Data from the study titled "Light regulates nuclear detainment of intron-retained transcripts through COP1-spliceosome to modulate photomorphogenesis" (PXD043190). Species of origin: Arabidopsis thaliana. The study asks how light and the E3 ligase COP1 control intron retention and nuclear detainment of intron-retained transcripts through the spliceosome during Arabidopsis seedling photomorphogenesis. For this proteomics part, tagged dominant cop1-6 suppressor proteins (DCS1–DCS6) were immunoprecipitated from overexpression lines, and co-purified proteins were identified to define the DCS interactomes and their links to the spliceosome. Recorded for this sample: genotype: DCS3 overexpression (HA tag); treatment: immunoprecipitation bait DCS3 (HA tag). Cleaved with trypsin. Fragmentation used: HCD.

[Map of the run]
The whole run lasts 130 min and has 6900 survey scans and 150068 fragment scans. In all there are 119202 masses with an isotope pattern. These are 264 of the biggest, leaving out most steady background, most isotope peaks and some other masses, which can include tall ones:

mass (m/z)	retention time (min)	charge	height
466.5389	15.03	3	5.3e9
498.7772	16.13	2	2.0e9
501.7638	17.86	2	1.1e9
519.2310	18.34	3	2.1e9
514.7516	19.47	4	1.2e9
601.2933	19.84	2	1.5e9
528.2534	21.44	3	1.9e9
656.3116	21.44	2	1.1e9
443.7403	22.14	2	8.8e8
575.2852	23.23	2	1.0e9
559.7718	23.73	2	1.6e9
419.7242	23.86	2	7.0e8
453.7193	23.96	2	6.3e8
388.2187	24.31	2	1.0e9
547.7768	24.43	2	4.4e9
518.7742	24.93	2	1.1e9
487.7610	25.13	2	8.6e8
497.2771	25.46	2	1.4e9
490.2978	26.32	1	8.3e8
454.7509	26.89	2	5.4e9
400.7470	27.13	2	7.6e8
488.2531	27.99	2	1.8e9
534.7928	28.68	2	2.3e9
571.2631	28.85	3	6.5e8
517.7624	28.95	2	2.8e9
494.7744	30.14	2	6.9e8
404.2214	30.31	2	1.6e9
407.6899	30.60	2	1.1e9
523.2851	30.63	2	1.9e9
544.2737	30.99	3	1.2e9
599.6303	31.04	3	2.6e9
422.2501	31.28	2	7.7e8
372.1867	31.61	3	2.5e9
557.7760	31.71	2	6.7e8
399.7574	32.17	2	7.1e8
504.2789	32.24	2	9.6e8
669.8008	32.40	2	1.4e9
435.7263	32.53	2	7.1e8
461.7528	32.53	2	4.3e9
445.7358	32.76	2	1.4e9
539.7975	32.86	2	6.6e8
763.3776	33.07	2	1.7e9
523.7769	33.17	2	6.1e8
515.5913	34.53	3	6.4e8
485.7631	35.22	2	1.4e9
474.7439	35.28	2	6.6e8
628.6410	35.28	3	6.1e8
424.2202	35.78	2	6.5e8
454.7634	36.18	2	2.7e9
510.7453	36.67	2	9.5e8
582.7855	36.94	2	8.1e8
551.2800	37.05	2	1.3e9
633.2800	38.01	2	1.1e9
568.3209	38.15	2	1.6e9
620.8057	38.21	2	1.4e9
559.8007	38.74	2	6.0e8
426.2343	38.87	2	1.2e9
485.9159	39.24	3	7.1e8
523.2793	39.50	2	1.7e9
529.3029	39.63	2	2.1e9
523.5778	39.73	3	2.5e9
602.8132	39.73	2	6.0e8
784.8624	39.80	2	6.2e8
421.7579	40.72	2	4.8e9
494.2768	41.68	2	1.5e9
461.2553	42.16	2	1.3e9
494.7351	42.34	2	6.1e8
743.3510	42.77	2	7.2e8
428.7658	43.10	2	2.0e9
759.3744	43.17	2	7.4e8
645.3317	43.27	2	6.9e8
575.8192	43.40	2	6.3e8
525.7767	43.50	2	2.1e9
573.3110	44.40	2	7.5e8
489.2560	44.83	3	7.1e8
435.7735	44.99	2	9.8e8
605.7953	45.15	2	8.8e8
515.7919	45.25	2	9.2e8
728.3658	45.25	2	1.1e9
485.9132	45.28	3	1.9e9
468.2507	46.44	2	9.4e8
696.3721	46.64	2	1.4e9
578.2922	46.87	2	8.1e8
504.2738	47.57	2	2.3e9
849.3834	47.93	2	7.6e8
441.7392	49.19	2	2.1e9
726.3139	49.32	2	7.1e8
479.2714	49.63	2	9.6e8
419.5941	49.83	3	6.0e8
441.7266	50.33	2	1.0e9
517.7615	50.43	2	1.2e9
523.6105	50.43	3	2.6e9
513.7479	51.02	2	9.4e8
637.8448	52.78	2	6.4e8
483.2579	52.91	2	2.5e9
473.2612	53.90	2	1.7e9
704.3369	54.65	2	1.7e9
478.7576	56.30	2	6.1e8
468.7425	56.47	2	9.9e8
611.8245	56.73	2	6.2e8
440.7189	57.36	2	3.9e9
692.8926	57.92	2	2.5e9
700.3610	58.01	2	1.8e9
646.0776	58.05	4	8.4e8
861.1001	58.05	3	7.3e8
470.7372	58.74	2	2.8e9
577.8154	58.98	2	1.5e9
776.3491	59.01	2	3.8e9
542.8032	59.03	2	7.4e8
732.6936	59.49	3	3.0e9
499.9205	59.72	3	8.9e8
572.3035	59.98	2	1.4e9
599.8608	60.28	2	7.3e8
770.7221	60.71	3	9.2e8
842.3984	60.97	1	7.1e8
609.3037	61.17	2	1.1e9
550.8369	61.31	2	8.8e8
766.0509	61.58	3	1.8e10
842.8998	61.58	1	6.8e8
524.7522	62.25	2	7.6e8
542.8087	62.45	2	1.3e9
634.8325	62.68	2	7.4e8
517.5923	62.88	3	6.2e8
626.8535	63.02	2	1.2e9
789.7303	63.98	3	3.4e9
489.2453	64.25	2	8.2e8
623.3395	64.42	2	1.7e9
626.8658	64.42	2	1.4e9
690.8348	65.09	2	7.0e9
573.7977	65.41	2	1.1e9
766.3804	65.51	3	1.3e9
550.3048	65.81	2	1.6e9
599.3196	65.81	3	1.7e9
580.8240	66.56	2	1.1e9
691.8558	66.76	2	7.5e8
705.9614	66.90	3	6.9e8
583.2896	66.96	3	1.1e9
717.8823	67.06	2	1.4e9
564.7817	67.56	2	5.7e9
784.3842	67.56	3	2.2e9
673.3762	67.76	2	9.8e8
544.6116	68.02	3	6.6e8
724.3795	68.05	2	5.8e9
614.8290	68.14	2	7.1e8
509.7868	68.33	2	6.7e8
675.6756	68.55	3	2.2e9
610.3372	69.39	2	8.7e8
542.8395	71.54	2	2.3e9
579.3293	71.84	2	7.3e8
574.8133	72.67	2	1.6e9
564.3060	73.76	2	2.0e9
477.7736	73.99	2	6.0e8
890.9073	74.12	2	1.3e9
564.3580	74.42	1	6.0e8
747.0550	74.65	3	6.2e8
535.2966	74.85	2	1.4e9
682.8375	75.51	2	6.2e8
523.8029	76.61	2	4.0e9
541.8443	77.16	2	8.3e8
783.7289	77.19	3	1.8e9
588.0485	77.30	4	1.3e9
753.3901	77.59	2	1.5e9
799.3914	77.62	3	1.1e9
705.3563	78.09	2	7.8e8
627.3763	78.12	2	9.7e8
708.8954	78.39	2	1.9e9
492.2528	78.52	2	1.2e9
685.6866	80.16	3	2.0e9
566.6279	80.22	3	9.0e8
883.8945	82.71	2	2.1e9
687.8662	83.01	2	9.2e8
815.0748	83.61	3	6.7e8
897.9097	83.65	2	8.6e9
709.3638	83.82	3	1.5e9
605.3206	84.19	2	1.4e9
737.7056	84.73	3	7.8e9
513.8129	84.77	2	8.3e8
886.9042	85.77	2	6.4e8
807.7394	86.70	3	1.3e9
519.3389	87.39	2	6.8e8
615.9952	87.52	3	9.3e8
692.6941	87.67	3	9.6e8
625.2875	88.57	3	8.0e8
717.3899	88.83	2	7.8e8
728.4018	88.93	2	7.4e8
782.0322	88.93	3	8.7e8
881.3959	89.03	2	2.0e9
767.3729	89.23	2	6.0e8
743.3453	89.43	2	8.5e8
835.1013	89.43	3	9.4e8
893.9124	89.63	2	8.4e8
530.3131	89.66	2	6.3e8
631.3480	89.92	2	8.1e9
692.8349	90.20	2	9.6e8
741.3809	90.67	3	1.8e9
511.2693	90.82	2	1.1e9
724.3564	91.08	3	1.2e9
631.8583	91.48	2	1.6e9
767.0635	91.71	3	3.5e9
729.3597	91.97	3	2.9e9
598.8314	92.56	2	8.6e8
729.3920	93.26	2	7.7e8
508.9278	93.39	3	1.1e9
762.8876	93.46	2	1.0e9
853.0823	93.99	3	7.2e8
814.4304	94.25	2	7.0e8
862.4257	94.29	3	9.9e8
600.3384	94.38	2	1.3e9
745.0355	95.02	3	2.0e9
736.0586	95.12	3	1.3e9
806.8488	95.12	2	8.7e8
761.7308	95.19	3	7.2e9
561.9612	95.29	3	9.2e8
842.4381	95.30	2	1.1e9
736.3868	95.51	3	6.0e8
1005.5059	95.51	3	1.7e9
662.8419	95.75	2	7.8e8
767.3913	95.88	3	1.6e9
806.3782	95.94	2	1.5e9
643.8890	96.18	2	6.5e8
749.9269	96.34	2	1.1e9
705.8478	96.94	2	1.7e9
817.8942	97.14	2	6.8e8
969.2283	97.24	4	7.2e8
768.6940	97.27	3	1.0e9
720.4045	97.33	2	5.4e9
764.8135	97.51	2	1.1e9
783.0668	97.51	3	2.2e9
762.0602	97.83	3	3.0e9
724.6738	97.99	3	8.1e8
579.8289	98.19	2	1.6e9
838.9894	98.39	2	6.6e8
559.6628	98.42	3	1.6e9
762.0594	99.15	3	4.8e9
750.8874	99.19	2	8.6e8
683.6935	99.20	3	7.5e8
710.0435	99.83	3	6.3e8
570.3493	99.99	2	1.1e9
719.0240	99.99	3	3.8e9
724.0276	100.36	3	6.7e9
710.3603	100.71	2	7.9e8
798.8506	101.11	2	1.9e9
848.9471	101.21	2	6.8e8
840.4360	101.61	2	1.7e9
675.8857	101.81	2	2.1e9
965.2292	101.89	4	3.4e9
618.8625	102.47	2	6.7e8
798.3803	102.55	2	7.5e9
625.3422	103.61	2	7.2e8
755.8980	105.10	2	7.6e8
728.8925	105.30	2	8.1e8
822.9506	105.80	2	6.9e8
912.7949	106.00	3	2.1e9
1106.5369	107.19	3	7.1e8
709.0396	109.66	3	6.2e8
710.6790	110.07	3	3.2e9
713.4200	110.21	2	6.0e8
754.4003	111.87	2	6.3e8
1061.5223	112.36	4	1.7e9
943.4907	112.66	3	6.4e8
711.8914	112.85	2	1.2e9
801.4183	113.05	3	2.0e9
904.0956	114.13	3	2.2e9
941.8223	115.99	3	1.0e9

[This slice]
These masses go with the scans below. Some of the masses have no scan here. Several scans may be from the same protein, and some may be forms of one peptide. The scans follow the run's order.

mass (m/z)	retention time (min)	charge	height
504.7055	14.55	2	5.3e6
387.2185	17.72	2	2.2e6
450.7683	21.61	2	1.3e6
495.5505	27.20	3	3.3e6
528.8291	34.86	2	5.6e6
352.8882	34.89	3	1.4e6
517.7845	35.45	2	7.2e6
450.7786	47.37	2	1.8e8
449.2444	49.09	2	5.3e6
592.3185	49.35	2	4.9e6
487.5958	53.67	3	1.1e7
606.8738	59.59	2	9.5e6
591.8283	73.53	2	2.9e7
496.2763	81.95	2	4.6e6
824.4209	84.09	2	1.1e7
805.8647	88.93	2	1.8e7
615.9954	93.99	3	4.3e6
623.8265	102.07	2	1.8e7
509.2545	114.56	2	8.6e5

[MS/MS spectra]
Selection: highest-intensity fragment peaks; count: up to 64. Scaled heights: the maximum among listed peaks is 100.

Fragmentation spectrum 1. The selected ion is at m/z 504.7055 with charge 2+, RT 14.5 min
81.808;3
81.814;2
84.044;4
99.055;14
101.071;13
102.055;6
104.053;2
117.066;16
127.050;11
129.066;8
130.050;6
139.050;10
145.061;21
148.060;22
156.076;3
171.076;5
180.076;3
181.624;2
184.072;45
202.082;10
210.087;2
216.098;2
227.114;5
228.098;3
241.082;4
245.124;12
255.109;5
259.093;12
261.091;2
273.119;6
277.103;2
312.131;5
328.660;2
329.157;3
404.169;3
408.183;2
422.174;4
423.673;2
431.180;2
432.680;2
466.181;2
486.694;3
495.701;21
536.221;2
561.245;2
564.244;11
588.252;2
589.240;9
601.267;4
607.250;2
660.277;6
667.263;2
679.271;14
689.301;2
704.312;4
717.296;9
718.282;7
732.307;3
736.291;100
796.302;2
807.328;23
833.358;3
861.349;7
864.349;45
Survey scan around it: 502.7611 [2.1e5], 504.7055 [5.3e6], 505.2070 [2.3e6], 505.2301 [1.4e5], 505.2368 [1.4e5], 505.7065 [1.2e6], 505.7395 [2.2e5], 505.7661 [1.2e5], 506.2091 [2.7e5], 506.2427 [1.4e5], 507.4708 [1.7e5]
Proposed peptide: GSGAGDRMEE [99%]
From: DExH-box ATP-dependent RNA helicase DExH12 (BRR2A, Q9SYP1)
Ions assigned: 84.04 -> imm(E-H2O); 101.07 -> internal GA-CO; 102.06 -> imm(E); 104.05 -> imm(M); 117.07 -> a2; 127.05 -> b2-H2O; 129.07 -> internal GA; 130.05 -> y1-H2O; 145.06 -> b2; 148.06 -> y1; 184.07 -> b3-H2O; 202.08 -> b3; 216.10 -> internal SGA; 245.12 -> a4; 255.11 -> b4-H2O; 259.09 -> y2-H2O; 261.09 -> internal ME; 273.12 -> b4; 277.10 -> y2; 312.13 -> b5-H2O; 329.16 -> internal GDR; 404.17 -> y7++; 422.17 -> b9-H2O++; 423.67 -> y8-H2O++; 431.18 -> b9++; 432.68 -> y8++; 495.70 -> parent-H2O++; 564.24 -> y4; 601.27 -> b7; 679.27 -> y5; 704.31 -> a8; 718.28 -> y6-H2O; 732.31 -> b8; 736.29 -> y6; 807.33 -> y7; 833.36 -> a9; 861.35 -> b9; 864.35 -> y8

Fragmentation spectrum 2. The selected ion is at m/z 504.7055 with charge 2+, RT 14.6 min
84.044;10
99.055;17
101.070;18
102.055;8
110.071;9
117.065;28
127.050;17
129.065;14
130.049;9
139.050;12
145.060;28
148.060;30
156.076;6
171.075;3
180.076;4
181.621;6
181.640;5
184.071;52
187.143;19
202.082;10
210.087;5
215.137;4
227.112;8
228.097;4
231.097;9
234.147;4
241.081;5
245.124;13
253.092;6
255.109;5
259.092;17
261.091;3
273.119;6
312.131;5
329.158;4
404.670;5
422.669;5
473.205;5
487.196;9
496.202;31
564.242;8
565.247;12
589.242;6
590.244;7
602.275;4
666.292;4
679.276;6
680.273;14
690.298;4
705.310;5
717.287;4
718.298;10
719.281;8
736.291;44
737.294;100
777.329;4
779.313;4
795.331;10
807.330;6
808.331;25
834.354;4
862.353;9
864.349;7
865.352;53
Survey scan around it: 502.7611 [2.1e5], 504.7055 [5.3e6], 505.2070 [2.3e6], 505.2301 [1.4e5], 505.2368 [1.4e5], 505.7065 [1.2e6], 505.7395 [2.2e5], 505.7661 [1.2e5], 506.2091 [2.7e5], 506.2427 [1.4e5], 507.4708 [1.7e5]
The same precursor as scan 1 and at about the same time. Recurring here: scan 1's b3, b4, y1, y4, y5, y6, y7 and y8.
Proposed peptide: GSGAGDRMEE [99%]
From: DExH-box ATP-dependent RNA helicase DExH12 (BRR2A, Q9SYP1)
Ions assigned: 84.04 -> imm(E-H2O); 102.06 -> imm(E); 117.07 -> a2; 127.05 -> b2-H2O; 130.05 -> y1-H2O; 145.06 -> b2; 148.06 -> y1; 184.07 -> b3-H2O; 202.08 -> b3; 245.12 -> a4; 255.11 -> b4-H2O; 259.09 -> y2-H2O; 273.12 -> b4; 312.13 -> b5-H2O; 329.16 -> internal GDR; 422.67 -> b9-NH3++; 564.24 -> y4; 679.28 -> y5; 736.29 -> y6; 807.33 -> y7; 864.35 -> y8

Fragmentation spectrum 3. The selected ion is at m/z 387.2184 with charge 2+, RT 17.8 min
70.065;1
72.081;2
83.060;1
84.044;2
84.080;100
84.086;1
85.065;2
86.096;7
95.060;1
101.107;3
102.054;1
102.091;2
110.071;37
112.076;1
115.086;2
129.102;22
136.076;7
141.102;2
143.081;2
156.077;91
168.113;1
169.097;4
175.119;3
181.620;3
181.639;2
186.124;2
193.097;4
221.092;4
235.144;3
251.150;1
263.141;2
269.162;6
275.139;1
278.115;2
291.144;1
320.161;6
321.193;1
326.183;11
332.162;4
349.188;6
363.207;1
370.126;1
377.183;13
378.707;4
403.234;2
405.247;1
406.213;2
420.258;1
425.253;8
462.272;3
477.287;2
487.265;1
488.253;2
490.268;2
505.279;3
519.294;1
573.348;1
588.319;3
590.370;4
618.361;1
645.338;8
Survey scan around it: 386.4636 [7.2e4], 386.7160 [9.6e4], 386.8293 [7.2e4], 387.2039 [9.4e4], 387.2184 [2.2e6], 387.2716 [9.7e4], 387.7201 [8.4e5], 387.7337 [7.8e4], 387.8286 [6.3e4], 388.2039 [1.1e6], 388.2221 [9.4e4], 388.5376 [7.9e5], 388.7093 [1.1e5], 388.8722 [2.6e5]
Proposed peptide: KGYVGIH [99%]
From: DEAD-box ATP-dependent RNA helicase 56 (RH56, Q9LFN6)
Ions assigned: 72.08 -> imm(V); 84.08 -> imm(K-NH3); 86.10 -> imm(L/I); 101.11 -> a1; 110.07 -> imm(H); 136.08 -> imm(Y); 156.08 -> y1; 168.11 -> b2-H2O; 169.10 -> b2-NH3; 186.12 -> b2; 193.10 -> internal GY-CO; 221.09 -> internal GY; 235.14 -> internal YV-CO; 251.15 -> y2-H2O; 263.14 -> internal YV; 269.16 -> y2; 320.16 -> internal GYV; 321.19 -> a3; 326.18 -> y3; 332.16 -> b3-NH3; 349.19 -> b3; 377.18 -> internal GYVG; 378.71 -> parent-NH3++; 425.25 -> y4; 477.29 -> a5; 487.27 -> b5-H2O; 488.25 -> b5-NH3; 505.28 -> b5; 588.32 -> y5; 590.37 -> a6; 618.36 -> b6; 645.34 -> y6

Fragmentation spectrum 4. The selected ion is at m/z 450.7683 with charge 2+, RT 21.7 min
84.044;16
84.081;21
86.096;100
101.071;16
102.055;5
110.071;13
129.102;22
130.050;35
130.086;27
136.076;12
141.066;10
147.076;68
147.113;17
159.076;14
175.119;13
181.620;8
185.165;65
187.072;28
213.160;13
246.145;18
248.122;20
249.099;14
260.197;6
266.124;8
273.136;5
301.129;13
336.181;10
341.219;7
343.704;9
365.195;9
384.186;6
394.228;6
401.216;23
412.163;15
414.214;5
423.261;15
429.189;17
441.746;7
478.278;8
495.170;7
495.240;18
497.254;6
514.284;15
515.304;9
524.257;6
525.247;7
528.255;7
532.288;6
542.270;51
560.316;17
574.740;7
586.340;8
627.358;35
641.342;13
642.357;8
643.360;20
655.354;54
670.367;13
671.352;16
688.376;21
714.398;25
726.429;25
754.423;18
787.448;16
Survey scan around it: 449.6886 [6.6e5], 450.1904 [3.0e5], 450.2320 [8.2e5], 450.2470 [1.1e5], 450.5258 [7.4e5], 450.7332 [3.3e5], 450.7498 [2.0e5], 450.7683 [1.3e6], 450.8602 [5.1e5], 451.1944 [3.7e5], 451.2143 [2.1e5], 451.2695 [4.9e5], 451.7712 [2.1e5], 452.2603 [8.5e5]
Proposed peptide: LVQHYIK [99%]
From: DEAD-box ATP-dependent RNA helicase 56 (RH56, Q9LFN6) (or a close relative)
Ions assigned: 84.04 -> imm(Q-NH3); 84.08 -> imm(K-NH3); 86.10 -> imm(L/I); 101.07 -> imm(Q); 110.07 -> imm(H); 129.10 -> y1-H2O; 130.09 -> y1-NH3; 136.08 -> imm(Y); 147.11 -> y1; 185.17 -> a2; 213.16 -> b2; 260.20 -> y2; 336.18 -> y5-NH3++; 341.22 -> b3; 365.20 -> internal VQH; 394.23 -> y6++; 414.21 -> internal HYI; 423.26 -> y3; 429.19 -> internal QHY; 478.28 -> b4; 528.26 -> internal VQHY; 542.27 -> internal QHYI; 560.32 -> y4; 641.34 -> b5; 671.35 -> y5-NH3; 688.38 -> y5; 726.43 -> a6; 754.42 -> b6; 787.45 -> y6

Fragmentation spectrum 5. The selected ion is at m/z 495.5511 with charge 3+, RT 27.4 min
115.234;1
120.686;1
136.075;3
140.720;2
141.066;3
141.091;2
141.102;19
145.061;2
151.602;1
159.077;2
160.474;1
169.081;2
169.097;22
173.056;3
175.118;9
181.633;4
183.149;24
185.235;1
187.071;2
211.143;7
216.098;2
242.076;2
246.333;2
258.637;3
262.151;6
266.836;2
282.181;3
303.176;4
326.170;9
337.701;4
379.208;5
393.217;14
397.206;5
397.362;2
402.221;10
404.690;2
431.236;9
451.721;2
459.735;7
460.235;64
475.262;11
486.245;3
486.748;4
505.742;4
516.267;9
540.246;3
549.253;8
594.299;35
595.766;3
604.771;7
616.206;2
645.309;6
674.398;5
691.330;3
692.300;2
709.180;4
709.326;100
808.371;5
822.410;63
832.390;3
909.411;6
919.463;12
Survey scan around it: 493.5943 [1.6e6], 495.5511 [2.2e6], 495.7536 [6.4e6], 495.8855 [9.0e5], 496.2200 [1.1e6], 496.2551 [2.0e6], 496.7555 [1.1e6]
Proposed peptide: DGSQSTTYEHGFR [90%]
From: Transmembrane 9 superfamily member 7 (TMN7, Q9LIC2)
Ions assigned: 136.08 -> imm(Y); 145.06 -> a2; 173.06 -> b2; 175.12 -> y1; 242.08 -> b3-H2O; 258.64 -> y4++; 379.21 -> y3; 404.69 -> y6++; 505.74 -> y8++; 516.27 -> y4; 540.25 -> y9-H2O++; 549.25 -> y9++; 604.77 -> y10-NH3++; 645.31 -> y5; 808.37 -> y6
Likely also present: APIDYQGAR/2 at m/z 495.75, with 169.10 -> b2; 282.18 -> b3; 303.18 -> y3; 397.21 -> b4; 431.24 -> y4; 594.30 -> y5; 709.33 -> y6; 822.41 -> y7; 919.46 -> y8

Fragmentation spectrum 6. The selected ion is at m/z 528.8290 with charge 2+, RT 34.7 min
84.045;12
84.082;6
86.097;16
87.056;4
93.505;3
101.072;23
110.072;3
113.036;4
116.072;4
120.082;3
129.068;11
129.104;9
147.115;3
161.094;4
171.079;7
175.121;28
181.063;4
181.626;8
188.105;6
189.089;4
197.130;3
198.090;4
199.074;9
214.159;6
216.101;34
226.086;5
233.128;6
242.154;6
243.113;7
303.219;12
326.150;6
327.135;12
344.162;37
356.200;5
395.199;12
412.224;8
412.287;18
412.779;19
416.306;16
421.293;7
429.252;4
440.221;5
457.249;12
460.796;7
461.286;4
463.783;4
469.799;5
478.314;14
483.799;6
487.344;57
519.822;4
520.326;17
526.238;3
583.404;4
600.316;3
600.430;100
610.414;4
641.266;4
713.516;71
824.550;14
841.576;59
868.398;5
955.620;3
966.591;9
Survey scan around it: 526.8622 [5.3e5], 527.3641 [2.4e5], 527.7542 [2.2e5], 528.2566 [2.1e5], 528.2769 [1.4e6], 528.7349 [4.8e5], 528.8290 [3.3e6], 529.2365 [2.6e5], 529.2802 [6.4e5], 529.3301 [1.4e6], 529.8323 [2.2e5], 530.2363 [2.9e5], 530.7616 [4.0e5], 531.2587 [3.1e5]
Proposed peptide: TNQLLAIKR [99%]
From: DExH-box ATP-dependent RNA helicase DExH12 (BRR2A, Q9SYP1)
Ions assigned: 84.05 -> imm(Q-NH3); 84.08 -> imm(K-NH3); 86.10 -> imm(L/I); 87.06 -> imm(N); 101.07 -> imm(Q); 175.12 -> y1; 188.11 -> a2; 198.09 -> b2-H2O; 199.07 -> b2-NH3; 214.16 -> internal QL-CO; 216.10 -> b2; 242.15 -> internal QL; 243.11 -> internal NQ; 303.22 -> y2; 326.15 -> b3-H2O; 327.14 -> b3-NH3; 344.16 -> b3; 356.20 -> internal NQL; 412.78 -> y7-NH3++; 416.31 -> y3; 421.29 -> y7++; 429.25 -> a4; 440.22 -> b4-NH3; 457.25 -> b4; 469.80 -> y8-NH3++; 478.31 -> y8++; 487.34 -> y4; 520.33 -> parent-NH3++; 583.40 -> y5-NH3; 600.43 -> y5; 713.52 -> y6; 824.55 -> y7-NH3; 841.58 -> y7; 955.62 -> y8

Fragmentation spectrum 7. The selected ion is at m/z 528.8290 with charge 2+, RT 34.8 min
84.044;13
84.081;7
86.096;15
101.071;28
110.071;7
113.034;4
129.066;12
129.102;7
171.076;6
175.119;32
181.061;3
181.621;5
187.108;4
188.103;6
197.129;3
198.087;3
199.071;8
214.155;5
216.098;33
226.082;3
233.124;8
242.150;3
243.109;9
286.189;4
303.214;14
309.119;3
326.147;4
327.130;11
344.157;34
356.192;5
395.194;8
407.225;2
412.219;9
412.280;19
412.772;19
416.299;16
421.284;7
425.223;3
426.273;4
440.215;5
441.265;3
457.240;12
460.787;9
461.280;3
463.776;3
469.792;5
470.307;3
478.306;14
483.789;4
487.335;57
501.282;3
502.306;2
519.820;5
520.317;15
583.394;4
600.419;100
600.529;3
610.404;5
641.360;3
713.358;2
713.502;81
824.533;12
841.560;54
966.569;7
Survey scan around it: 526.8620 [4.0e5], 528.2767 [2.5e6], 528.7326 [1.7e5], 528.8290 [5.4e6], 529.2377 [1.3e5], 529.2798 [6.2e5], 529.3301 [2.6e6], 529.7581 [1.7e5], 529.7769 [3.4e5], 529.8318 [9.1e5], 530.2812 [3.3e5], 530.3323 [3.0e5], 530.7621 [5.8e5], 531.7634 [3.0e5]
The same precursor as scan 6 and at about the same time. The peaks in common include scan 6's y2, y3, y4, y5, y6, y7, y7++ and y8++.
Proposed peptide: TNQLLAIKR [99%]
From: DExH-box ATP-dependent RNA helicase DExH12 (BRR2A, Q9SYP1)
Ions assigned: 84.04 -> imm(Q-NH3); 84.08 -> imm(K-NH3); 86.10 -> imm(L/I); 101.07 -> imm(Q); 175.12 -> y1; 188.10 -> a2; 198.09 -> b2-H2O; 199.07 -> b2-NH3; 214.16 -> internal QL-CO; 216.10 -> b2; 242.15 -> internal QL; 243.11 -> internal NQ; 286.19 -> y2-NH3; 303.21 -> y2; 326.15 -> b3-H2O; 327.13 -> b3-NH3; 344.16 -> b3; 356.19 -> internal NQL; 412.77 -> y7-NH3++; 416.30 -> y3; 421.28 -> y7++; 426.27 -> internal QLLA; 440.22 -> b4-NH3; 457.24 -> b4; 469.79 -> y8-NH3++; 470.31 -> y4-NH3; 478.31 -> y8++; 487.34 -> y4; 519.82 -> parent-H2O++; 520.32 -> parent-NH3++; 583.39 -> y5-NH3; 600.42 -> y5; 641.36 -> b6; 713.50 -> y6; 824.53 -> y7-NH3; 841.56 -> y7

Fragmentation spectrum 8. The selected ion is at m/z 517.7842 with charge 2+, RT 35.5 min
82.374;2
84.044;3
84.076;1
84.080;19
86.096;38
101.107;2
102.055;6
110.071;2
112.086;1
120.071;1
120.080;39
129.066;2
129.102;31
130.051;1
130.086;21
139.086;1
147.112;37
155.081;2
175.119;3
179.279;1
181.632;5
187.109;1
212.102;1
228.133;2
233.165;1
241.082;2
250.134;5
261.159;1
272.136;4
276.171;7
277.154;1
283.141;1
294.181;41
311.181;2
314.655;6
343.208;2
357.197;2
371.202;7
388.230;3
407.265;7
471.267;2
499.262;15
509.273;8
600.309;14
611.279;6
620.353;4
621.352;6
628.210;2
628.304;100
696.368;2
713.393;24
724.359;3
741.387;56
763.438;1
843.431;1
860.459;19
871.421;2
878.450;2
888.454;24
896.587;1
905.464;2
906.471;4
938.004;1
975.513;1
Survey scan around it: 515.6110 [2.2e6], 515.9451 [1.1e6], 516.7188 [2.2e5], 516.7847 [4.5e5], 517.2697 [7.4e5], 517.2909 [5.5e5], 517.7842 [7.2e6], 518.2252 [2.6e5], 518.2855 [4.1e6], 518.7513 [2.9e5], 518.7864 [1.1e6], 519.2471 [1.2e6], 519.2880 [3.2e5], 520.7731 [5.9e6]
Proposed peptide: RDVQEIFK [99%]
From: DEAD-box ATP-dependent RNA helicase 56 (RH56, Q9LFN6)
Ions assigned: 84.04 -> imm(E-H2O); 84.08 -> imm(K-NH3); 86.10 -> imm(L/I); 101.11 -> imm(K); 102.06 -> imm(E); 112.09 -> imm(R-NH3); 120.08 -> imm(F); 129.10 -> y1-H2O; 130.09 -> y1-NH3; 147.11 -> y1; 228.13 -> internal VQ; 233.17 -> internal IF-CO; 250.13 -> b4++; 261.16 -> internal IF; 272.14 -> b2; 276.17 -> y2-H2O; 277.15 -> y2-NH3; 294.18 -> y2; 314.66 -> b5++; 343.21 -> a3; 371.20 -> b3; 407.27 -> y3; 471.27 -> a4; 499.26 -> b4; 509.27 -> parent-NH3++; 600.31 -> a5; 611.28 -> b5-NH3; 628.30 -> b5; 713.39 -> a6; 724.36 -> b6-NH3; 741.39 -> b6; 763.44 -> y6; 860.46 -> a7; 871.42 -> b7-NH3; 888.45 -> b7

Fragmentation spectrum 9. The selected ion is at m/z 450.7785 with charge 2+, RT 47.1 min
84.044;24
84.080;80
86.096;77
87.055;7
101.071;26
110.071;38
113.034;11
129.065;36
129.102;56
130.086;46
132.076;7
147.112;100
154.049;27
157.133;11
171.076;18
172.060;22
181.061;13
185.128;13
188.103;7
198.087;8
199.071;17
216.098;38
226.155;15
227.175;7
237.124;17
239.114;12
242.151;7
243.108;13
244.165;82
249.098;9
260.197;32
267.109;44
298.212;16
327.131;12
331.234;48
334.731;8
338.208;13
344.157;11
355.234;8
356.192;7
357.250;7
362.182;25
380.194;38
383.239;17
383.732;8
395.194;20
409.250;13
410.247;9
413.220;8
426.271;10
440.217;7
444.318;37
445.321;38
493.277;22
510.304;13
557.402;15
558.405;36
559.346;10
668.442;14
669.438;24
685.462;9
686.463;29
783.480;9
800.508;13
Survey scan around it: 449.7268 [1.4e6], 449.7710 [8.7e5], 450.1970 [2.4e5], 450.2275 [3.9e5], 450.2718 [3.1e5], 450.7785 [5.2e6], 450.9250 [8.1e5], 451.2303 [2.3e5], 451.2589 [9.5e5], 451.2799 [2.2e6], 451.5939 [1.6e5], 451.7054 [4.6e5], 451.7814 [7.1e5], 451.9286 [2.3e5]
Relative to scan 6, the neutral mass is about 156.10 Da lighter. The peaks in common include that scan's b2 and b3. Shifted by that mass: that scan's y2 to 147.11 (y1 here), y4 to 331.23 (y3 here), y5 to 444.32 (y4 here), y6 to 557.40 (y5 here), y7 to 685.46 (y6 here).
Proposed peptide: TNQLLAIK [99%]
From: DExH-box ATP-dependent RNA helicase DExH12 (BRR2A, Q9SYP1)
Ions assigned: 84.04 -> imm(Q-NH3); 84.08 -> imm(K-NH3); 86.10 -> imm(L/I); 87.06 -> imm(N); 101.07 -> imm(Q); 129.10 -> y1-H2O; 130.09 -> y1-NH3; 147.11 -> y1; 188.10 -> a2; 198.09 -> b2-H2O; 199.07 -> b2-NH3; 216.10 -> b2; 260.20 -> y2; 298.21 -> internal LLA; 327.13 -> b3-NH3; 331.23 -> y3; 344.16 -> b3; 355.23 -> internal QLL; 356.19 -> internal NQL; 426.27 -> internal QLLA; 440.22 -> b4-NH3; 444.32 -> y4; 557.40 -> y5; 685.46 -> y6

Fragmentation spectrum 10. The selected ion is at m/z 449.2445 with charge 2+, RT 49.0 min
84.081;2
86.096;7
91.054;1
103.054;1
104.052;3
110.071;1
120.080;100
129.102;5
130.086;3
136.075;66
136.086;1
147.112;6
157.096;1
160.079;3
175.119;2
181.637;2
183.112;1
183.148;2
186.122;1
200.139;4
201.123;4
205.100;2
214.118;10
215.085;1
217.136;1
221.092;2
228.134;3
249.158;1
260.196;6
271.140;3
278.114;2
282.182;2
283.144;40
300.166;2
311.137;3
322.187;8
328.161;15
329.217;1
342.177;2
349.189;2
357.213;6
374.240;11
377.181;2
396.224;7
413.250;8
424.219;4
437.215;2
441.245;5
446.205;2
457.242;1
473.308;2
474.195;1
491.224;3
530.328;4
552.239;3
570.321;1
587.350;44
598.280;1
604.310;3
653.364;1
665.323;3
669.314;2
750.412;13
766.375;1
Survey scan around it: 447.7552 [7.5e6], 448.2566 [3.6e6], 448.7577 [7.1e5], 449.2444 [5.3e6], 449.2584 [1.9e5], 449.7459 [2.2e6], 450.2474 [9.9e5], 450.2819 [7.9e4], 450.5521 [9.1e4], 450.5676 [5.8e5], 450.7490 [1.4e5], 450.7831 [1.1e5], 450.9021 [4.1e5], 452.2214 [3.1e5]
Proposed peptide: FYGGVNIK [99%]
From: DEAD-box ATP-dependent RNA helicase 56 (RH56, Q9LFN6)
Ions assigned: 84.08 -> imm(K-NH3); 86.10 -> imm(L/I); 120.08 -> imm(F); 129.10 -> y1-H2O; 130.09 -> y1-NH3; 136.08 -> imm(Y); 147.11 -> y1; 157.10 -> internal GV; 186.12 -> internal VN-CO; 200.14 -> internal NI-CO; 214.12 -> internal VN; 221.09 -> internal YG; 228.13 -> internal NI; 260.20 -> y2; 271.14 -> internal GVN; 278.11 -> internal YGG; 283.14 -> a2; 311.14 -> b2; 328.16 -> internal GGVN; 357.21 -> y3-NH3; 374.24 -> y3; 377.18 -> internal YGGV; 473.31 -> y4; 530.33 -> y5; 570.32 -> y6-NH3; 587.35 -> y6; 750.41 -> y7

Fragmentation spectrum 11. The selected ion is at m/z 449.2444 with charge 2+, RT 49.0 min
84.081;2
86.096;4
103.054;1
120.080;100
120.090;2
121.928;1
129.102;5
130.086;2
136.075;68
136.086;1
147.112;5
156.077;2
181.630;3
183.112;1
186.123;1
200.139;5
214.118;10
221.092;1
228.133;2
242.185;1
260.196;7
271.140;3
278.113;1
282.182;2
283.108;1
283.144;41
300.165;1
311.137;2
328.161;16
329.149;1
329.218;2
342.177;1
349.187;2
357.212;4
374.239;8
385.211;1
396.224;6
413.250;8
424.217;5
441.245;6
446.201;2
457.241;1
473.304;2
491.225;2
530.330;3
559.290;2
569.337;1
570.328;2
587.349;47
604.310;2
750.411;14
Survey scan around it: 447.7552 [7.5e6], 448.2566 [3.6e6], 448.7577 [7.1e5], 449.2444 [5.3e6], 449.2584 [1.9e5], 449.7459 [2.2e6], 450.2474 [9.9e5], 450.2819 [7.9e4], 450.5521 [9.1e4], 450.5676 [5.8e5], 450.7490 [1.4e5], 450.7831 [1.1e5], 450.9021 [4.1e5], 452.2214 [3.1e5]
The same precursor as scan 10 and at about the same time. Recurring here: scan 10's b2, y1, y2, y3, y4, y5, y6 and y7.
Proposed peptide: FYGGVNIK [99%]
From: DEAD-box ATP-dependent RNA helicase 56 (RH56, Q9LFN6)
Ions assigned: 84.08 -> imm(K-NH3); 86.10 -> imm(L/I); 120.08 -> imm(F); 129.10 -> y1-H2O; 130.09 -> y1-NH3; 136.08 -> imm(Y); 147.11 -> y1; 186.12 -> internal VN-CO; 200.14 -> internal NI-CO; 214.12 -> internal VN; 221.09 -> internal YG; 228.13 -> internal NI; 242.19 -> y2-H2O; 260.20 -> y2; 271.14 -> internal GVN; 278.11 -> internal YGG; 283.14 -> a2; 311.14 -> b2; 328.16 -> internal GGVN; 357.21 -> y3-NH3; 374.24 -> y3; 473.30 -> y4; 530.33 -> y5; 570.33 -> y6-NH3; 587.35 -> y6; 750.41 -> y7

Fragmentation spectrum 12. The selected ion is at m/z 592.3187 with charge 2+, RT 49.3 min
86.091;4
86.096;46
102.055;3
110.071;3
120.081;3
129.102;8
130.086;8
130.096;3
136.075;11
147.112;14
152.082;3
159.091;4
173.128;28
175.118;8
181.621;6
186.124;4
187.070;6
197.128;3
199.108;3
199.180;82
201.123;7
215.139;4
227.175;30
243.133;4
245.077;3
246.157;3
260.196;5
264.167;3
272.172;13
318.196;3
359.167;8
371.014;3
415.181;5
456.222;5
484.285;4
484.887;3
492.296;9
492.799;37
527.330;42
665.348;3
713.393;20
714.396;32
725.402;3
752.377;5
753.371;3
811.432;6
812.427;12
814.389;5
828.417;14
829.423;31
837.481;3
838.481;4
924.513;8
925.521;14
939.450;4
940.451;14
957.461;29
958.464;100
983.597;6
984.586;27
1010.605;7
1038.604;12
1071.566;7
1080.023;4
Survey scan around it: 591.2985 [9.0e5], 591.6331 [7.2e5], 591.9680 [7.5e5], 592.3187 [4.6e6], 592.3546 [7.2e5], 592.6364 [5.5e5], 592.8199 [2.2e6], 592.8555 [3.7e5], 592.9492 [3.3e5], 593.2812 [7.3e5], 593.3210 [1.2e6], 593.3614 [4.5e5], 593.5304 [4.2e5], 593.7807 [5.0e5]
Proposed peptide: LIEDGEPLAAR [99%]
From: Protein VASCULAR ASSOCIATED DEATH 1, chloroplastic (VAD1, F4HVW5)
Ions assigned: 86.10 -> imm(L/I); 102.06 -> imm(E); 175.12 -> y1; 199.18 -> a2; 227.18 -> b2; 246.16 -> y2; 264.17 -> y5++; 415.18 -> internal IEDG; 527.33 -> y5; 713.39 -> y7; 828.42 -> y8; 939.45 -> y9-H2O; 957.46 -> y9

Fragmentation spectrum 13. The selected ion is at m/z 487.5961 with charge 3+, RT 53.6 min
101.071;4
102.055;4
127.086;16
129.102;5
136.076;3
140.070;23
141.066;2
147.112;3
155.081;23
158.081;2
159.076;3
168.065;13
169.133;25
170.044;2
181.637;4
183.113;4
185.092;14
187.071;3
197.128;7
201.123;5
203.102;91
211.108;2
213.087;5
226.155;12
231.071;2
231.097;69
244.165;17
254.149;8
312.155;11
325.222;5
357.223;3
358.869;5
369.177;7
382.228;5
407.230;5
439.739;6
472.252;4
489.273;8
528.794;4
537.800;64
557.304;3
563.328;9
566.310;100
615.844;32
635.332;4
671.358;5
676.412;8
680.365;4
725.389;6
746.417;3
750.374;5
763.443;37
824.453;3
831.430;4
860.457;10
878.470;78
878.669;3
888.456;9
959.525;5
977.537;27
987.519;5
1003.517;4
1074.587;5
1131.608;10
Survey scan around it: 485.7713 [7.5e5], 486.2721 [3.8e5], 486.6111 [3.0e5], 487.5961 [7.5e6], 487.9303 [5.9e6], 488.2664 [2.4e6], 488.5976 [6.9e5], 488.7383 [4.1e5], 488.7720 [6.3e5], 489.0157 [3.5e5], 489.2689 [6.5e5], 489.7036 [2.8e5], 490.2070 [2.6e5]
Proposed peptide: TEVGPVDSLRYPK [99%]
From: DExH-box ATP-dependent RNA helicase DExH12 (BRR2A, Q9SYP1)
Ions assigned: 102.06 -> imm(E); 127.09 -> internal GP-CO; 129.10 -> y1-H2O; 136.08 -> imm(Y); 147.11 -> y1; 155.08 -> internal GP; 169.13 -> internal PV-CO; 183.11 -> internal SL-H2O; 197.13 -> internal PV; 201.12 -> internal SL; 203.10 -> a2; 213.09 -> b2-H2O; 226.16 -> y2-H2O; 231.10 -> b2; 244.17 -> y2; 254.15 -> internal VGP; 312.16 -> b3-H2O; 357.22 -> internal SLR; 369.18 -> b4-H2O; 382.23 -> y6++; 407.23 -> y3; 439.74 -> y7++; 472.25 -> internal DSLR; 489.27 -> y8++; 528.79 -> y9-H2O++; 537.80 -> y9++; 557.30 -> y10-H2O++; 563.33 -> y4; 566.31 -> y10++; 615.84 -> y11++; 671.36 -> y12-H2O++; 676.41 -> y5; 680.37 -> y12++; 746.42 -> y6-NH3; 763.44 -> y6; 860.46 -> y7-H2O; 878.47 -> y7; 959.53 -> y8-H2O; 977.54 -> y8; 1074.59 -> y9; 1131.61 -> y10

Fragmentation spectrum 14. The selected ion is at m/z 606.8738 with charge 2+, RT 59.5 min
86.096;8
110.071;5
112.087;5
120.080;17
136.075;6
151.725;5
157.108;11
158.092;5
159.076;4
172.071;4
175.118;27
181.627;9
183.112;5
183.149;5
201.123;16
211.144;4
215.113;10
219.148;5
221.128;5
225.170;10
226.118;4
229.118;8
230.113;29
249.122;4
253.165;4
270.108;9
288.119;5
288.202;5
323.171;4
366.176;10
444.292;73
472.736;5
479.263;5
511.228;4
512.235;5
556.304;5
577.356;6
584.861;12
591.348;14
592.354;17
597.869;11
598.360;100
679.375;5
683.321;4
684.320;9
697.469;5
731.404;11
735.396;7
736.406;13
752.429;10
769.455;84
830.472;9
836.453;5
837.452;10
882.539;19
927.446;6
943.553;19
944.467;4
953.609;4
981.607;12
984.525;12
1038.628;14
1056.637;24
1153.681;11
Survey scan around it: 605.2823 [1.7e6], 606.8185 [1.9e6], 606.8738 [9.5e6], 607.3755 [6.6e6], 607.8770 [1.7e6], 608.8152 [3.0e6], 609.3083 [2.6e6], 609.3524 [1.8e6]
Proposed peptide: RILVATDLVGR [99%]
From: DEAD-box ATP-dependent RNA helicase 56 (RH56, Q9LFN6) (or a close relative)
Ions assigned: 86.10 -> imm(L/I); 112.09 -> imm(R-NH3); 157.11 -> y1-H2O; 158.09 -> y1-NH3; 175.12 -> y1; 201.12 -> internal DL-CO; 215.11 -> y2-NH3; 229.12 -> internal DL; 253.17 -> b2-NH3; 270.11 -> internal ATD-H2O; 288.12 -> internal ATD; 444.29 -> y4; 597.87 -> parent-H2O++; 598.36 -> parent-NH3++; 731.40 -> y7; 752.43 -> b7-NH3; 769.46 -> b7; 830.47 -> y8; 882.54 -> b8; 943.55 -> y9; 953.61 -> a9; 981.61 -> b9; 1038.63 -> b10; 1056.64 -> y10

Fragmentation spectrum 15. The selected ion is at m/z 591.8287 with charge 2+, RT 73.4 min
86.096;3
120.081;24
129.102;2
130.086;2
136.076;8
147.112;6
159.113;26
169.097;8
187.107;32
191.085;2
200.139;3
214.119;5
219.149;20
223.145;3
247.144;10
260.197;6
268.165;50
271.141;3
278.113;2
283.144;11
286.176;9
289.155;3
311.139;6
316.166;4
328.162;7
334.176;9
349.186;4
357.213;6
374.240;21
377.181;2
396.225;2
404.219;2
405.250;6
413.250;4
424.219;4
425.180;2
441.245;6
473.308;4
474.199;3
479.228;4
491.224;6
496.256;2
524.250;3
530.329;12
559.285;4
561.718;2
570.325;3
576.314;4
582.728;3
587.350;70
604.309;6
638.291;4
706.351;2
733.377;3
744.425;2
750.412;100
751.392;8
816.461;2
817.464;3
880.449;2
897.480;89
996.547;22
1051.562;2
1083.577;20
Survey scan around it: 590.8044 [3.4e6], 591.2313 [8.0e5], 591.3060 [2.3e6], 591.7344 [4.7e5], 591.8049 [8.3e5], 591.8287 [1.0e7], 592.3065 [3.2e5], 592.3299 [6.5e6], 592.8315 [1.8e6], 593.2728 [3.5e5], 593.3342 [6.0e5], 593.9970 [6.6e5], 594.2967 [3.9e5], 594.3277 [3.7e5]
Relative to scan 10, the neutral mass is about 285.17 Da heavier. The peaks in common include scan 10's y1, y2, y3, y4, y5, y6 and y7.
Proposed peptide: VSVFYGGVNIK [99%]
From: DEAD-box ATP-dependent RNA helicase 56 (RH56, Q9LFN6)
Ions assigned: 86.10 -> imm(L/I); 120.08 -> imm(F); 129.10 -> y1-H2O; 130.09 -> y1-NH3; 136.08 -> imm(Y); 147.11 -> y1; 159.11 -> a2; 169.10 -> b2-H2O; 187.11 -> b2; 214.12 -> internal VN; 219.15 -> internal VF-CO; 247.14 -> internal VF; 260.20 -> y2; 268.17 -> b3-H2O; 271.14 -> internal GVN; 278.11 -> internal YGG; 283.14 -> internal FY-CO; 286.18 -> b3; 311.14 -> internal FY; 316.17 -> internal SVF-H2O; 328.16 -> internal GGVN; 334.18 -> internal SVF; 357.21 -> y3-NH3; 374.24 -> y3; 377.18 -> internal YGGV; 425.18 -> internal FYGG; 473.31 -> y4; 530.33 -> y5; 570.33 -> y6-NH3; 587.35 -> y6; 750.41 -> y7; 880.45 -> y8-NH3; 897.48 -> y8; 996.55 -> y9; 1083.58 -> y10

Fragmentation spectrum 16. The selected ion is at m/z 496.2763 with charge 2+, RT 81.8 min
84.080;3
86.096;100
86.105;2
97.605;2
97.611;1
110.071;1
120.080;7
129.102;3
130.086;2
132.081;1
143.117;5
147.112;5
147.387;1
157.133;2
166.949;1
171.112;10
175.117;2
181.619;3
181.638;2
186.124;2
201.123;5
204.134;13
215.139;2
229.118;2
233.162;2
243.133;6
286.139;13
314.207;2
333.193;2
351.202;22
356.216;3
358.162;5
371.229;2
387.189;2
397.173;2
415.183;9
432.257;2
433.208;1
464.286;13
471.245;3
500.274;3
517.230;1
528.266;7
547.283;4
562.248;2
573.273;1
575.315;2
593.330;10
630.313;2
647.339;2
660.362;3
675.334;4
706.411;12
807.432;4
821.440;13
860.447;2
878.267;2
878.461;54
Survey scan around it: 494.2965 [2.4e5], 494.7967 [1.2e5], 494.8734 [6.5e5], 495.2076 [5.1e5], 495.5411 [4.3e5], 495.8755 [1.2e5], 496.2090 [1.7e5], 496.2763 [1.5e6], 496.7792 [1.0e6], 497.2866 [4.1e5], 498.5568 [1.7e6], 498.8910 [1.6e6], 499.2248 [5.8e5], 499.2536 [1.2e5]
Proposed peptide: IGDLELFGK [99%]
From: 26S proteasome non-ATPase regulatory subunit 3 homolog B (RPN3B, Q9LQR8)
Ions assigned: 84.08 -> imm(K-NH3); 86.10 -> imm(L/I); 120.08 -> imm(F); 129.10 -> y1-H2O; 130.09 -> y1-NH3; 143.12 -> a2; 147.11 -> y1; 171.11 -> b2; 186.12 -> y2-H2O; 201.12 -> internal DL-CO; 204.13 -> y2; 215.14 -> internal LE-CO; 229.12 -> internal DL; 243.13 -> internal LE; 286.14 -> b3; 333.19 -> y3-H2O; 351.20 -> y3; 356.22 -> internal LEL; 358.16 -> internal DLE; 415.18 -> internal GDLE; 464.29 -> y4; 471.25 -> internal DLEL; 500.27 -> a5; 528.27 -> b5; 575.32 -> y5-H2O; 593.33 -> y5; 706.41 -> y6; 821.44 -> y7; 860.45 -> y8-H2O; 878.46 -> y8

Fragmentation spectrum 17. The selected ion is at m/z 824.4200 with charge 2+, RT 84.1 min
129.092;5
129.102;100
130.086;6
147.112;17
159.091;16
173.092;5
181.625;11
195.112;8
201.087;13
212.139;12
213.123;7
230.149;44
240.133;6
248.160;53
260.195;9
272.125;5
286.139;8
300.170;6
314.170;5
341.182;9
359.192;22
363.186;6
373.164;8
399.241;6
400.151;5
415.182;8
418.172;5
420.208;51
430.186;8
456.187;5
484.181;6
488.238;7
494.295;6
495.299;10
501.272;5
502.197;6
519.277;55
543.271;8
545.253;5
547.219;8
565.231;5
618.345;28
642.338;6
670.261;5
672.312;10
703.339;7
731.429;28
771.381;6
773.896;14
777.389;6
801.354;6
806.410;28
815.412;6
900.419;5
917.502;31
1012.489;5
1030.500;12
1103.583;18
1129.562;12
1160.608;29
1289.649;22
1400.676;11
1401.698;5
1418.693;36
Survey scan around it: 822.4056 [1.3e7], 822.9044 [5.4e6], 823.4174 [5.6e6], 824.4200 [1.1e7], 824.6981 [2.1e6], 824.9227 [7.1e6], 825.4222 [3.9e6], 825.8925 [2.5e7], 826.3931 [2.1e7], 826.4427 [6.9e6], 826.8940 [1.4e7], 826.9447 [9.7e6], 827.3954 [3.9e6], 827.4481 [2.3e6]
Proposed peptide: TKEEGWWLVVGDTK [99%]
From: DExH-box ATP-dependent RNA helicase DExH12 (BRR2A, Q9SYP1)
Ions assigned: 129.10 -> y1-H2O; 130.09 -> y1-NH3; 147.11 -> y1; 159.09 -> imm(W); 212.14 -> b2-H2O; 213.12 -> b2-NH3; 230.15 -> b2; 248.16 -> y2; 272.13 -> internal VGD; 300.17 -> internal WL; 341.18 -> b3-H2O; 359.19 -> b3; 363.19 -> y3; 373.16 -> internal WW; 399.24 -> internal WLV; 420.21 -> y4; 430.19 -> internal GWW; 488.24 -> b4; 519.28 -> y5; 543.27 -> internal GWWL; 545.25 -> b5; 618.35 -> y6; 731.43 -> y7; 773.90 -> y13++; 815.41 -> parent-H2O++; 917.50 -> y8; 1012.49 -> b8-H2O; 1030.50 -> b8; 1103.58 -> y9; 1129.56 -> b9; 1160.61 -> y10; 1289.65 -> y11; 1400.68 -> b12; 1418.69 -> y12

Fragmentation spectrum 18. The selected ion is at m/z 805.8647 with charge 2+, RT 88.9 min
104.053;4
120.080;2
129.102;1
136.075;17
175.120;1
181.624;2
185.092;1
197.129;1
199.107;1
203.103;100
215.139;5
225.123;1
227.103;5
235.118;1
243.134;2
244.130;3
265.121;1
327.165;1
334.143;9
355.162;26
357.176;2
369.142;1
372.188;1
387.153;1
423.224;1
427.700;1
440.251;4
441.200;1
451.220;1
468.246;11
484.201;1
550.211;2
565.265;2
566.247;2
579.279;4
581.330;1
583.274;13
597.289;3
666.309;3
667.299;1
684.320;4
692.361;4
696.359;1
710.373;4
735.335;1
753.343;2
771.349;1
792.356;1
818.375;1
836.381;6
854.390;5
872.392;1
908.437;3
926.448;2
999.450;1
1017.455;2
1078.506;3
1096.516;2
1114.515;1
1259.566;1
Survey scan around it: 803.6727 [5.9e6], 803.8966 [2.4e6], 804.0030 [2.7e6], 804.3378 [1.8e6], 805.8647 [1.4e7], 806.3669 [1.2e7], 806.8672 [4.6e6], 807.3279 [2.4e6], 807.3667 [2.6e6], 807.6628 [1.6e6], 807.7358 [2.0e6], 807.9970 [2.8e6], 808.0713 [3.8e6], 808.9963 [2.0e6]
Proposed peptide: ELPEQIDTSTYMPS [98%]
From: DEAD-box ATP-dependent RNA helicase 56 (RH56, Q9LFN6) (or a close relative)
Ions assigned: 104.05 -> imm(M); 136.08 -> imm(Y); 185.09 -> y2-H2O; 199.11 -> internal PE-CO; 203.10 -> y2; 215.14 -> a2; 225.12 -> b2-H2O; 227.10 -> internal PE; 243.13 -> b2; 265.12 -> internal TY; 334.14 -> y3; 355.16 -> internal PEQ; 357.18 -> internal QID; 451.22 -> b4-H2O; 468.25 -> internal LPEQ; 579.28 -> b5-H2O; 583.27 -> internal PEQID; 597.29 -> b5; 684.32 -> internal PEQIDT; 692.36 -> b6-H2O; 710.37 -> b6; 908.44 -> b8-H2O; 926.45 -> b8; 1096.52 -> b10-H2O

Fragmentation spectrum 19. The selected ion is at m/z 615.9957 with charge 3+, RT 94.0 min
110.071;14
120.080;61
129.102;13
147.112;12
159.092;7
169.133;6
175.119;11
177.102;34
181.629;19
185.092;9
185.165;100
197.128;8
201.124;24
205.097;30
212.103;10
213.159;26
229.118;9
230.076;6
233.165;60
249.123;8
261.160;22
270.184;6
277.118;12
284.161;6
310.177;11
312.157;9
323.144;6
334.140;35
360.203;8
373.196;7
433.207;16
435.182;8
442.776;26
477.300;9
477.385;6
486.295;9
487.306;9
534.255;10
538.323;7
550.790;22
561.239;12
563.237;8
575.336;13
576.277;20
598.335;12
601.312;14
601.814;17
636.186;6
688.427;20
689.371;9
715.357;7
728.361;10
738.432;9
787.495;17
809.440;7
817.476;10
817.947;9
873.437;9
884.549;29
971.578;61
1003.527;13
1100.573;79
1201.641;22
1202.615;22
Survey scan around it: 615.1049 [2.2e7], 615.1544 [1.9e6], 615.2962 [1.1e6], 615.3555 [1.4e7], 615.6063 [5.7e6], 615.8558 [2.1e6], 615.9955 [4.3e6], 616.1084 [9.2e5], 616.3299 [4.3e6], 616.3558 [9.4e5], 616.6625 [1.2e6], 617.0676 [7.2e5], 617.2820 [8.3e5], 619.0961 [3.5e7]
Proposed peptide: IVGFEVTPNSILHEYK [99%]
From: Transmembrane 9 superfamily member 7 (TMN7, Q9LIC2)
Ions assigned: 110.07 -> imm(H); 120.08 -> imm(F); 129.10 -> y1-H2O; 147.11 -> y1; 185.17 -> a2; 213.16 -> b2; 270.18 -> b3; 310.18 -> y2; 334.14 -> internal GFE; 433.21 -> internal VGFE; 550.79 -> y9++; 576.28 -> y4; 601.31 -> y10++; 601.81 -> y10++ 13C; 689.37 -> y5; 715.36 -> y12++; 1003.53 -> y8; 1100.57 -> y9; 1201.64 -> y10

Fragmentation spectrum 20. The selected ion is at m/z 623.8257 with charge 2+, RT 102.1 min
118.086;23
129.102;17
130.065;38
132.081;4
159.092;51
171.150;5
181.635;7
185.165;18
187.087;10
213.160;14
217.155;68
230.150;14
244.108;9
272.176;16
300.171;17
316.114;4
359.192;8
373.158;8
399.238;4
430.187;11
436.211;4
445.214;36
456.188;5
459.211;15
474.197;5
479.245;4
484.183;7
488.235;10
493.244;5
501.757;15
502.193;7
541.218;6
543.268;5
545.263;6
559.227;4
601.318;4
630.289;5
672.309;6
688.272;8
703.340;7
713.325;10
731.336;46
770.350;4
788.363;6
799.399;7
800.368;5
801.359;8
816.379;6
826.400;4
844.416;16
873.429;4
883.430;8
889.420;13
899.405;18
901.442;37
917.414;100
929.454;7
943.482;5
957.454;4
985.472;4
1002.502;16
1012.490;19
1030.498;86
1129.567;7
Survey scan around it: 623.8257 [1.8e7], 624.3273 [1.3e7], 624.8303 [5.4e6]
Compared with scan 17, this peptide measures about 401.19 Da lighter. The peaks in common include that scan's b2, b3, b4, b8 and b9. Moved by the same mass: that scan's y5 to 118.09 (y1 here), y6 to 217.16 (y2 here).
Proposed peptide: TKEEGWWLVV [99%]
From: DExH-box ATP-dependent RNA helicase DExH12 (BRR2A, Q9SYP1) (or a close relative)
Ions assigned: 118.09 -> y1; 159.09 -> imm(W); 185.17 -> internal LV-CO; 213.16 -> internal LV; 217.16 -> y2; 230.15 -> b2; 244.11 -> internal GW; 272.18 -> internal WL-CO; 300.17 -> internal WL; 316.11 -> internal EEG; 359.19 -> b3; 399.24 -> internal WLV; 430.19 -> internal GWW; 459.21 -> b7++; 488.24 -> b4; 502.19 -> internal EEGW; 543.27 -> internal GWWL; 559.23 -> internal EGWW; 703.34 -> a6; 713.33 -> b6-H2O; 731.34 -> b6; 889.42 -> a7; 899.41 -> b7-H2O; 917.41 -> b7; 1002.50 -> a8; 1012.49 -> b8-H2O; 1030.50 -> b8; 1129.57 -> b9

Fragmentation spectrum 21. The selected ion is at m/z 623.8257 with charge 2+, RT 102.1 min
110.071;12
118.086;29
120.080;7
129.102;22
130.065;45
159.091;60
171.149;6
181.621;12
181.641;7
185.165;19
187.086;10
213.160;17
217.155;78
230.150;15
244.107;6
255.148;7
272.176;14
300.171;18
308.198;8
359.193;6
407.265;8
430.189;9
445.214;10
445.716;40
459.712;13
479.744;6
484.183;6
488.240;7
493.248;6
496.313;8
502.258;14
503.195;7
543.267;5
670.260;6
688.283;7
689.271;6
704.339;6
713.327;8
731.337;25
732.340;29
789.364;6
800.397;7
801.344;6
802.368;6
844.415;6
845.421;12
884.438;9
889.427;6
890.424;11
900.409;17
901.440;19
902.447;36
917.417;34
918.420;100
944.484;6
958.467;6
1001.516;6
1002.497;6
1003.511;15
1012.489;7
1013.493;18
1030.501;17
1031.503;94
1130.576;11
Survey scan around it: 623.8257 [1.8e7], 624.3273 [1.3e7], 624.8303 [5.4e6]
Same precursor as scan 20 and at about the same time. The peaks in common include scan 20's b2, b3, b4, b6, b7, b8, y1 and y2.
Proposed peptide: TKEEGWWLVV [99%]
From: DExH-box ATP-dependent RNA helicase DExH12 (BRR2A, Q9SYP1) (or a close relative)
Ions assigned: 118.09 -> y1; 159.09 -> imm(W); 217.16 -> y2; 230.15 -> b2; 359.19 -> b3; 430.19 -> internal GWW; 488.24 -> b4; 713.33 -> b6-H2O; 731.34 -> b6; 889.43 -> a7; 917.42 -> b7; 1012.49 -> b8-H2O; 1030.50 -> b8

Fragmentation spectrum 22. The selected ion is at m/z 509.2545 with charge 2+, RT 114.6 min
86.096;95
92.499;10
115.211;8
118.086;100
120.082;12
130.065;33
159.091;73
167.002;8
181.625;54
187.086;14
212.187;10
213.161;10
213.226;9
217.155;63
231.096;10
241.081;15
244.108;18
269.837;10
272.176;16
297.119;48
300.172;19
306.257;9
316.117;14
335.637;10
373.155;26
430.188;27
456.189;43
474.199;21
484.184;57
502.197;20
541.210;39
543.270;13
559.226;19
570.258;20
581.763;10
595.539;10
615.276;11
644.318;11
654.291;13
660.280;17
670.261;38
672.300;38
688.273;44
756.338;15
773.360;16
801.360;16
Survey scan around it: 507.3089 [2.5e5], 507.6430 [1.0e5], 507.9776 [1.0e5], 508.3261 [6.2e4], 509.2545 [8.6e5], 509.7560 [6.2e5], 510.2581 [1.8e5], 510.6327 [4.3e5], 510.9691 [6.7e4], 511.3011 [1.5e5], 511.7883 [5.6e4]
Compared with scan 20, this peptide measures about 229.14 Da lighter. Shared peaks include scan 20's y1 and y2. Moved by the same mass: scan 20's b6 to 502.20 (b4 here), b7 to 688.27 (b5 here), b8 to 801.36 (b6 here).
Proposed peptide: EEGWWLVV [99%]
From: DExH-box ATP-dependent RNA helicase DExH12 (BRR2A, Q9SYP1) (or a close relative)
Ions assigned: 86.10 -> imm(L/I); 118.09 -> y1; 159.09 -> imm(W); 213.16 -> internal LV; 217.16 -> y2; 231.10 -> a2; 241.08 -> b2-H2O; 244.11 -> internal GW; 272.18 -> internal WL-CO; 300.17 -> internal WL; 316.12 -> b3; 430.19 -> internal GWW; 474.20 -> a4; 484.18 -> b4-H2O; 502.20 -> b4; 543.27 -> internal GWWL; 660.28 -> a5; 670.26 -> b5-H2O; 688.27 -> b5; 773.36 -> a6; 801.36 -> b6

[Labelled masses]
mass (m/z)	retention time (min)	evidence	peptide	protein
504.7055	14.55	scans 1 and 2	GSGAGDRMEE	BRR2A
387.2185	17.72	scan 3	KGYVGIH	RH56
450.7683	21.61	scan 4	LVQHYIK	RH56 (or a close relative)
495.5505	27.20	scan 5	DGSQSTTYEHGFR	TMN7
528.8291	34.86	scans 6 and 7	TNQLLAIKR	BRR2A
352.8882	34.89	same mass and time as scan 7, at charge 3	TNQLLAIKR	BRR2A
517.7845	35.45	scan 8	RDVQEIFK	RH56
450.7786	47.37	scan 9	TNQLLAIK	BRR2A
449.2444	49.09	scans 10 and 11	FYGGVNIK	RH56
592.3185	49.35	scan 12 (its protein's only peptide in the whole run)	LIEDGEPLAAR	VAD1 (rests on one peptide)
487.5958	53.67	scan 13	TEVGPVDSLRYPK	BRR2A
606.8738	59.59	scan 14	RILVATDLVGR	RH56 (or a close relative)
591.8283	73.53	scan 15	VSVFYGGVNIK	RH56
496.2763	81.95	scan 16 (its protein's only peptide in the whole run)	IGDLELFGK	RPN3B (rests on one peptide)
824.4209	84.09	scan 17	TKEEGWWLVVGDTK	BRR2A
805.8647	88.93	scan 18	ELPEQIDTSTYMPS	RH56 (or a close relative)
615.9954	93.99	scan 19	IVGFEVTPNSILHEYK	TMN7
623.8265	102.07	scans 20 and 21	TKEEGWWLVV	BRR2A (or a close relative)
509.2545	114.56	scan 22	EEGWWLVV	BRR2A (or a close relative)

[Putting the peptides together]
- Scans 1, 2, 6, 7, 9, 13, 17, 20, 21 and 22: 7 peptides of DExH-box ATP-dependent RNA helicase DExH12 (BRR2A, Q9SYP1). These scans cover residues 2079-2114 and 2162-2171 of its 2171 residues. 2 of the peptides could also come from a close relative.
- Scans 3, 4, 8, 10, 11, 14, 15 and 18: 7 peptides of DEAD-box ATP-dependent RNA helicase 56 (RH56, Q9LFN6). These scans cover residues 38-44, 146-156, 210-217, 263-269, 340-350 and 414-427 of its 427 residues. 3 of the peptides could also come from a close relative.
- Scans 5 and 19: 2 peptides of Transmembrane 9 superfamily member 7 (TMN7, Q9LIC2). These scans cover residues 147-159 and 197-212 of its 641 residues.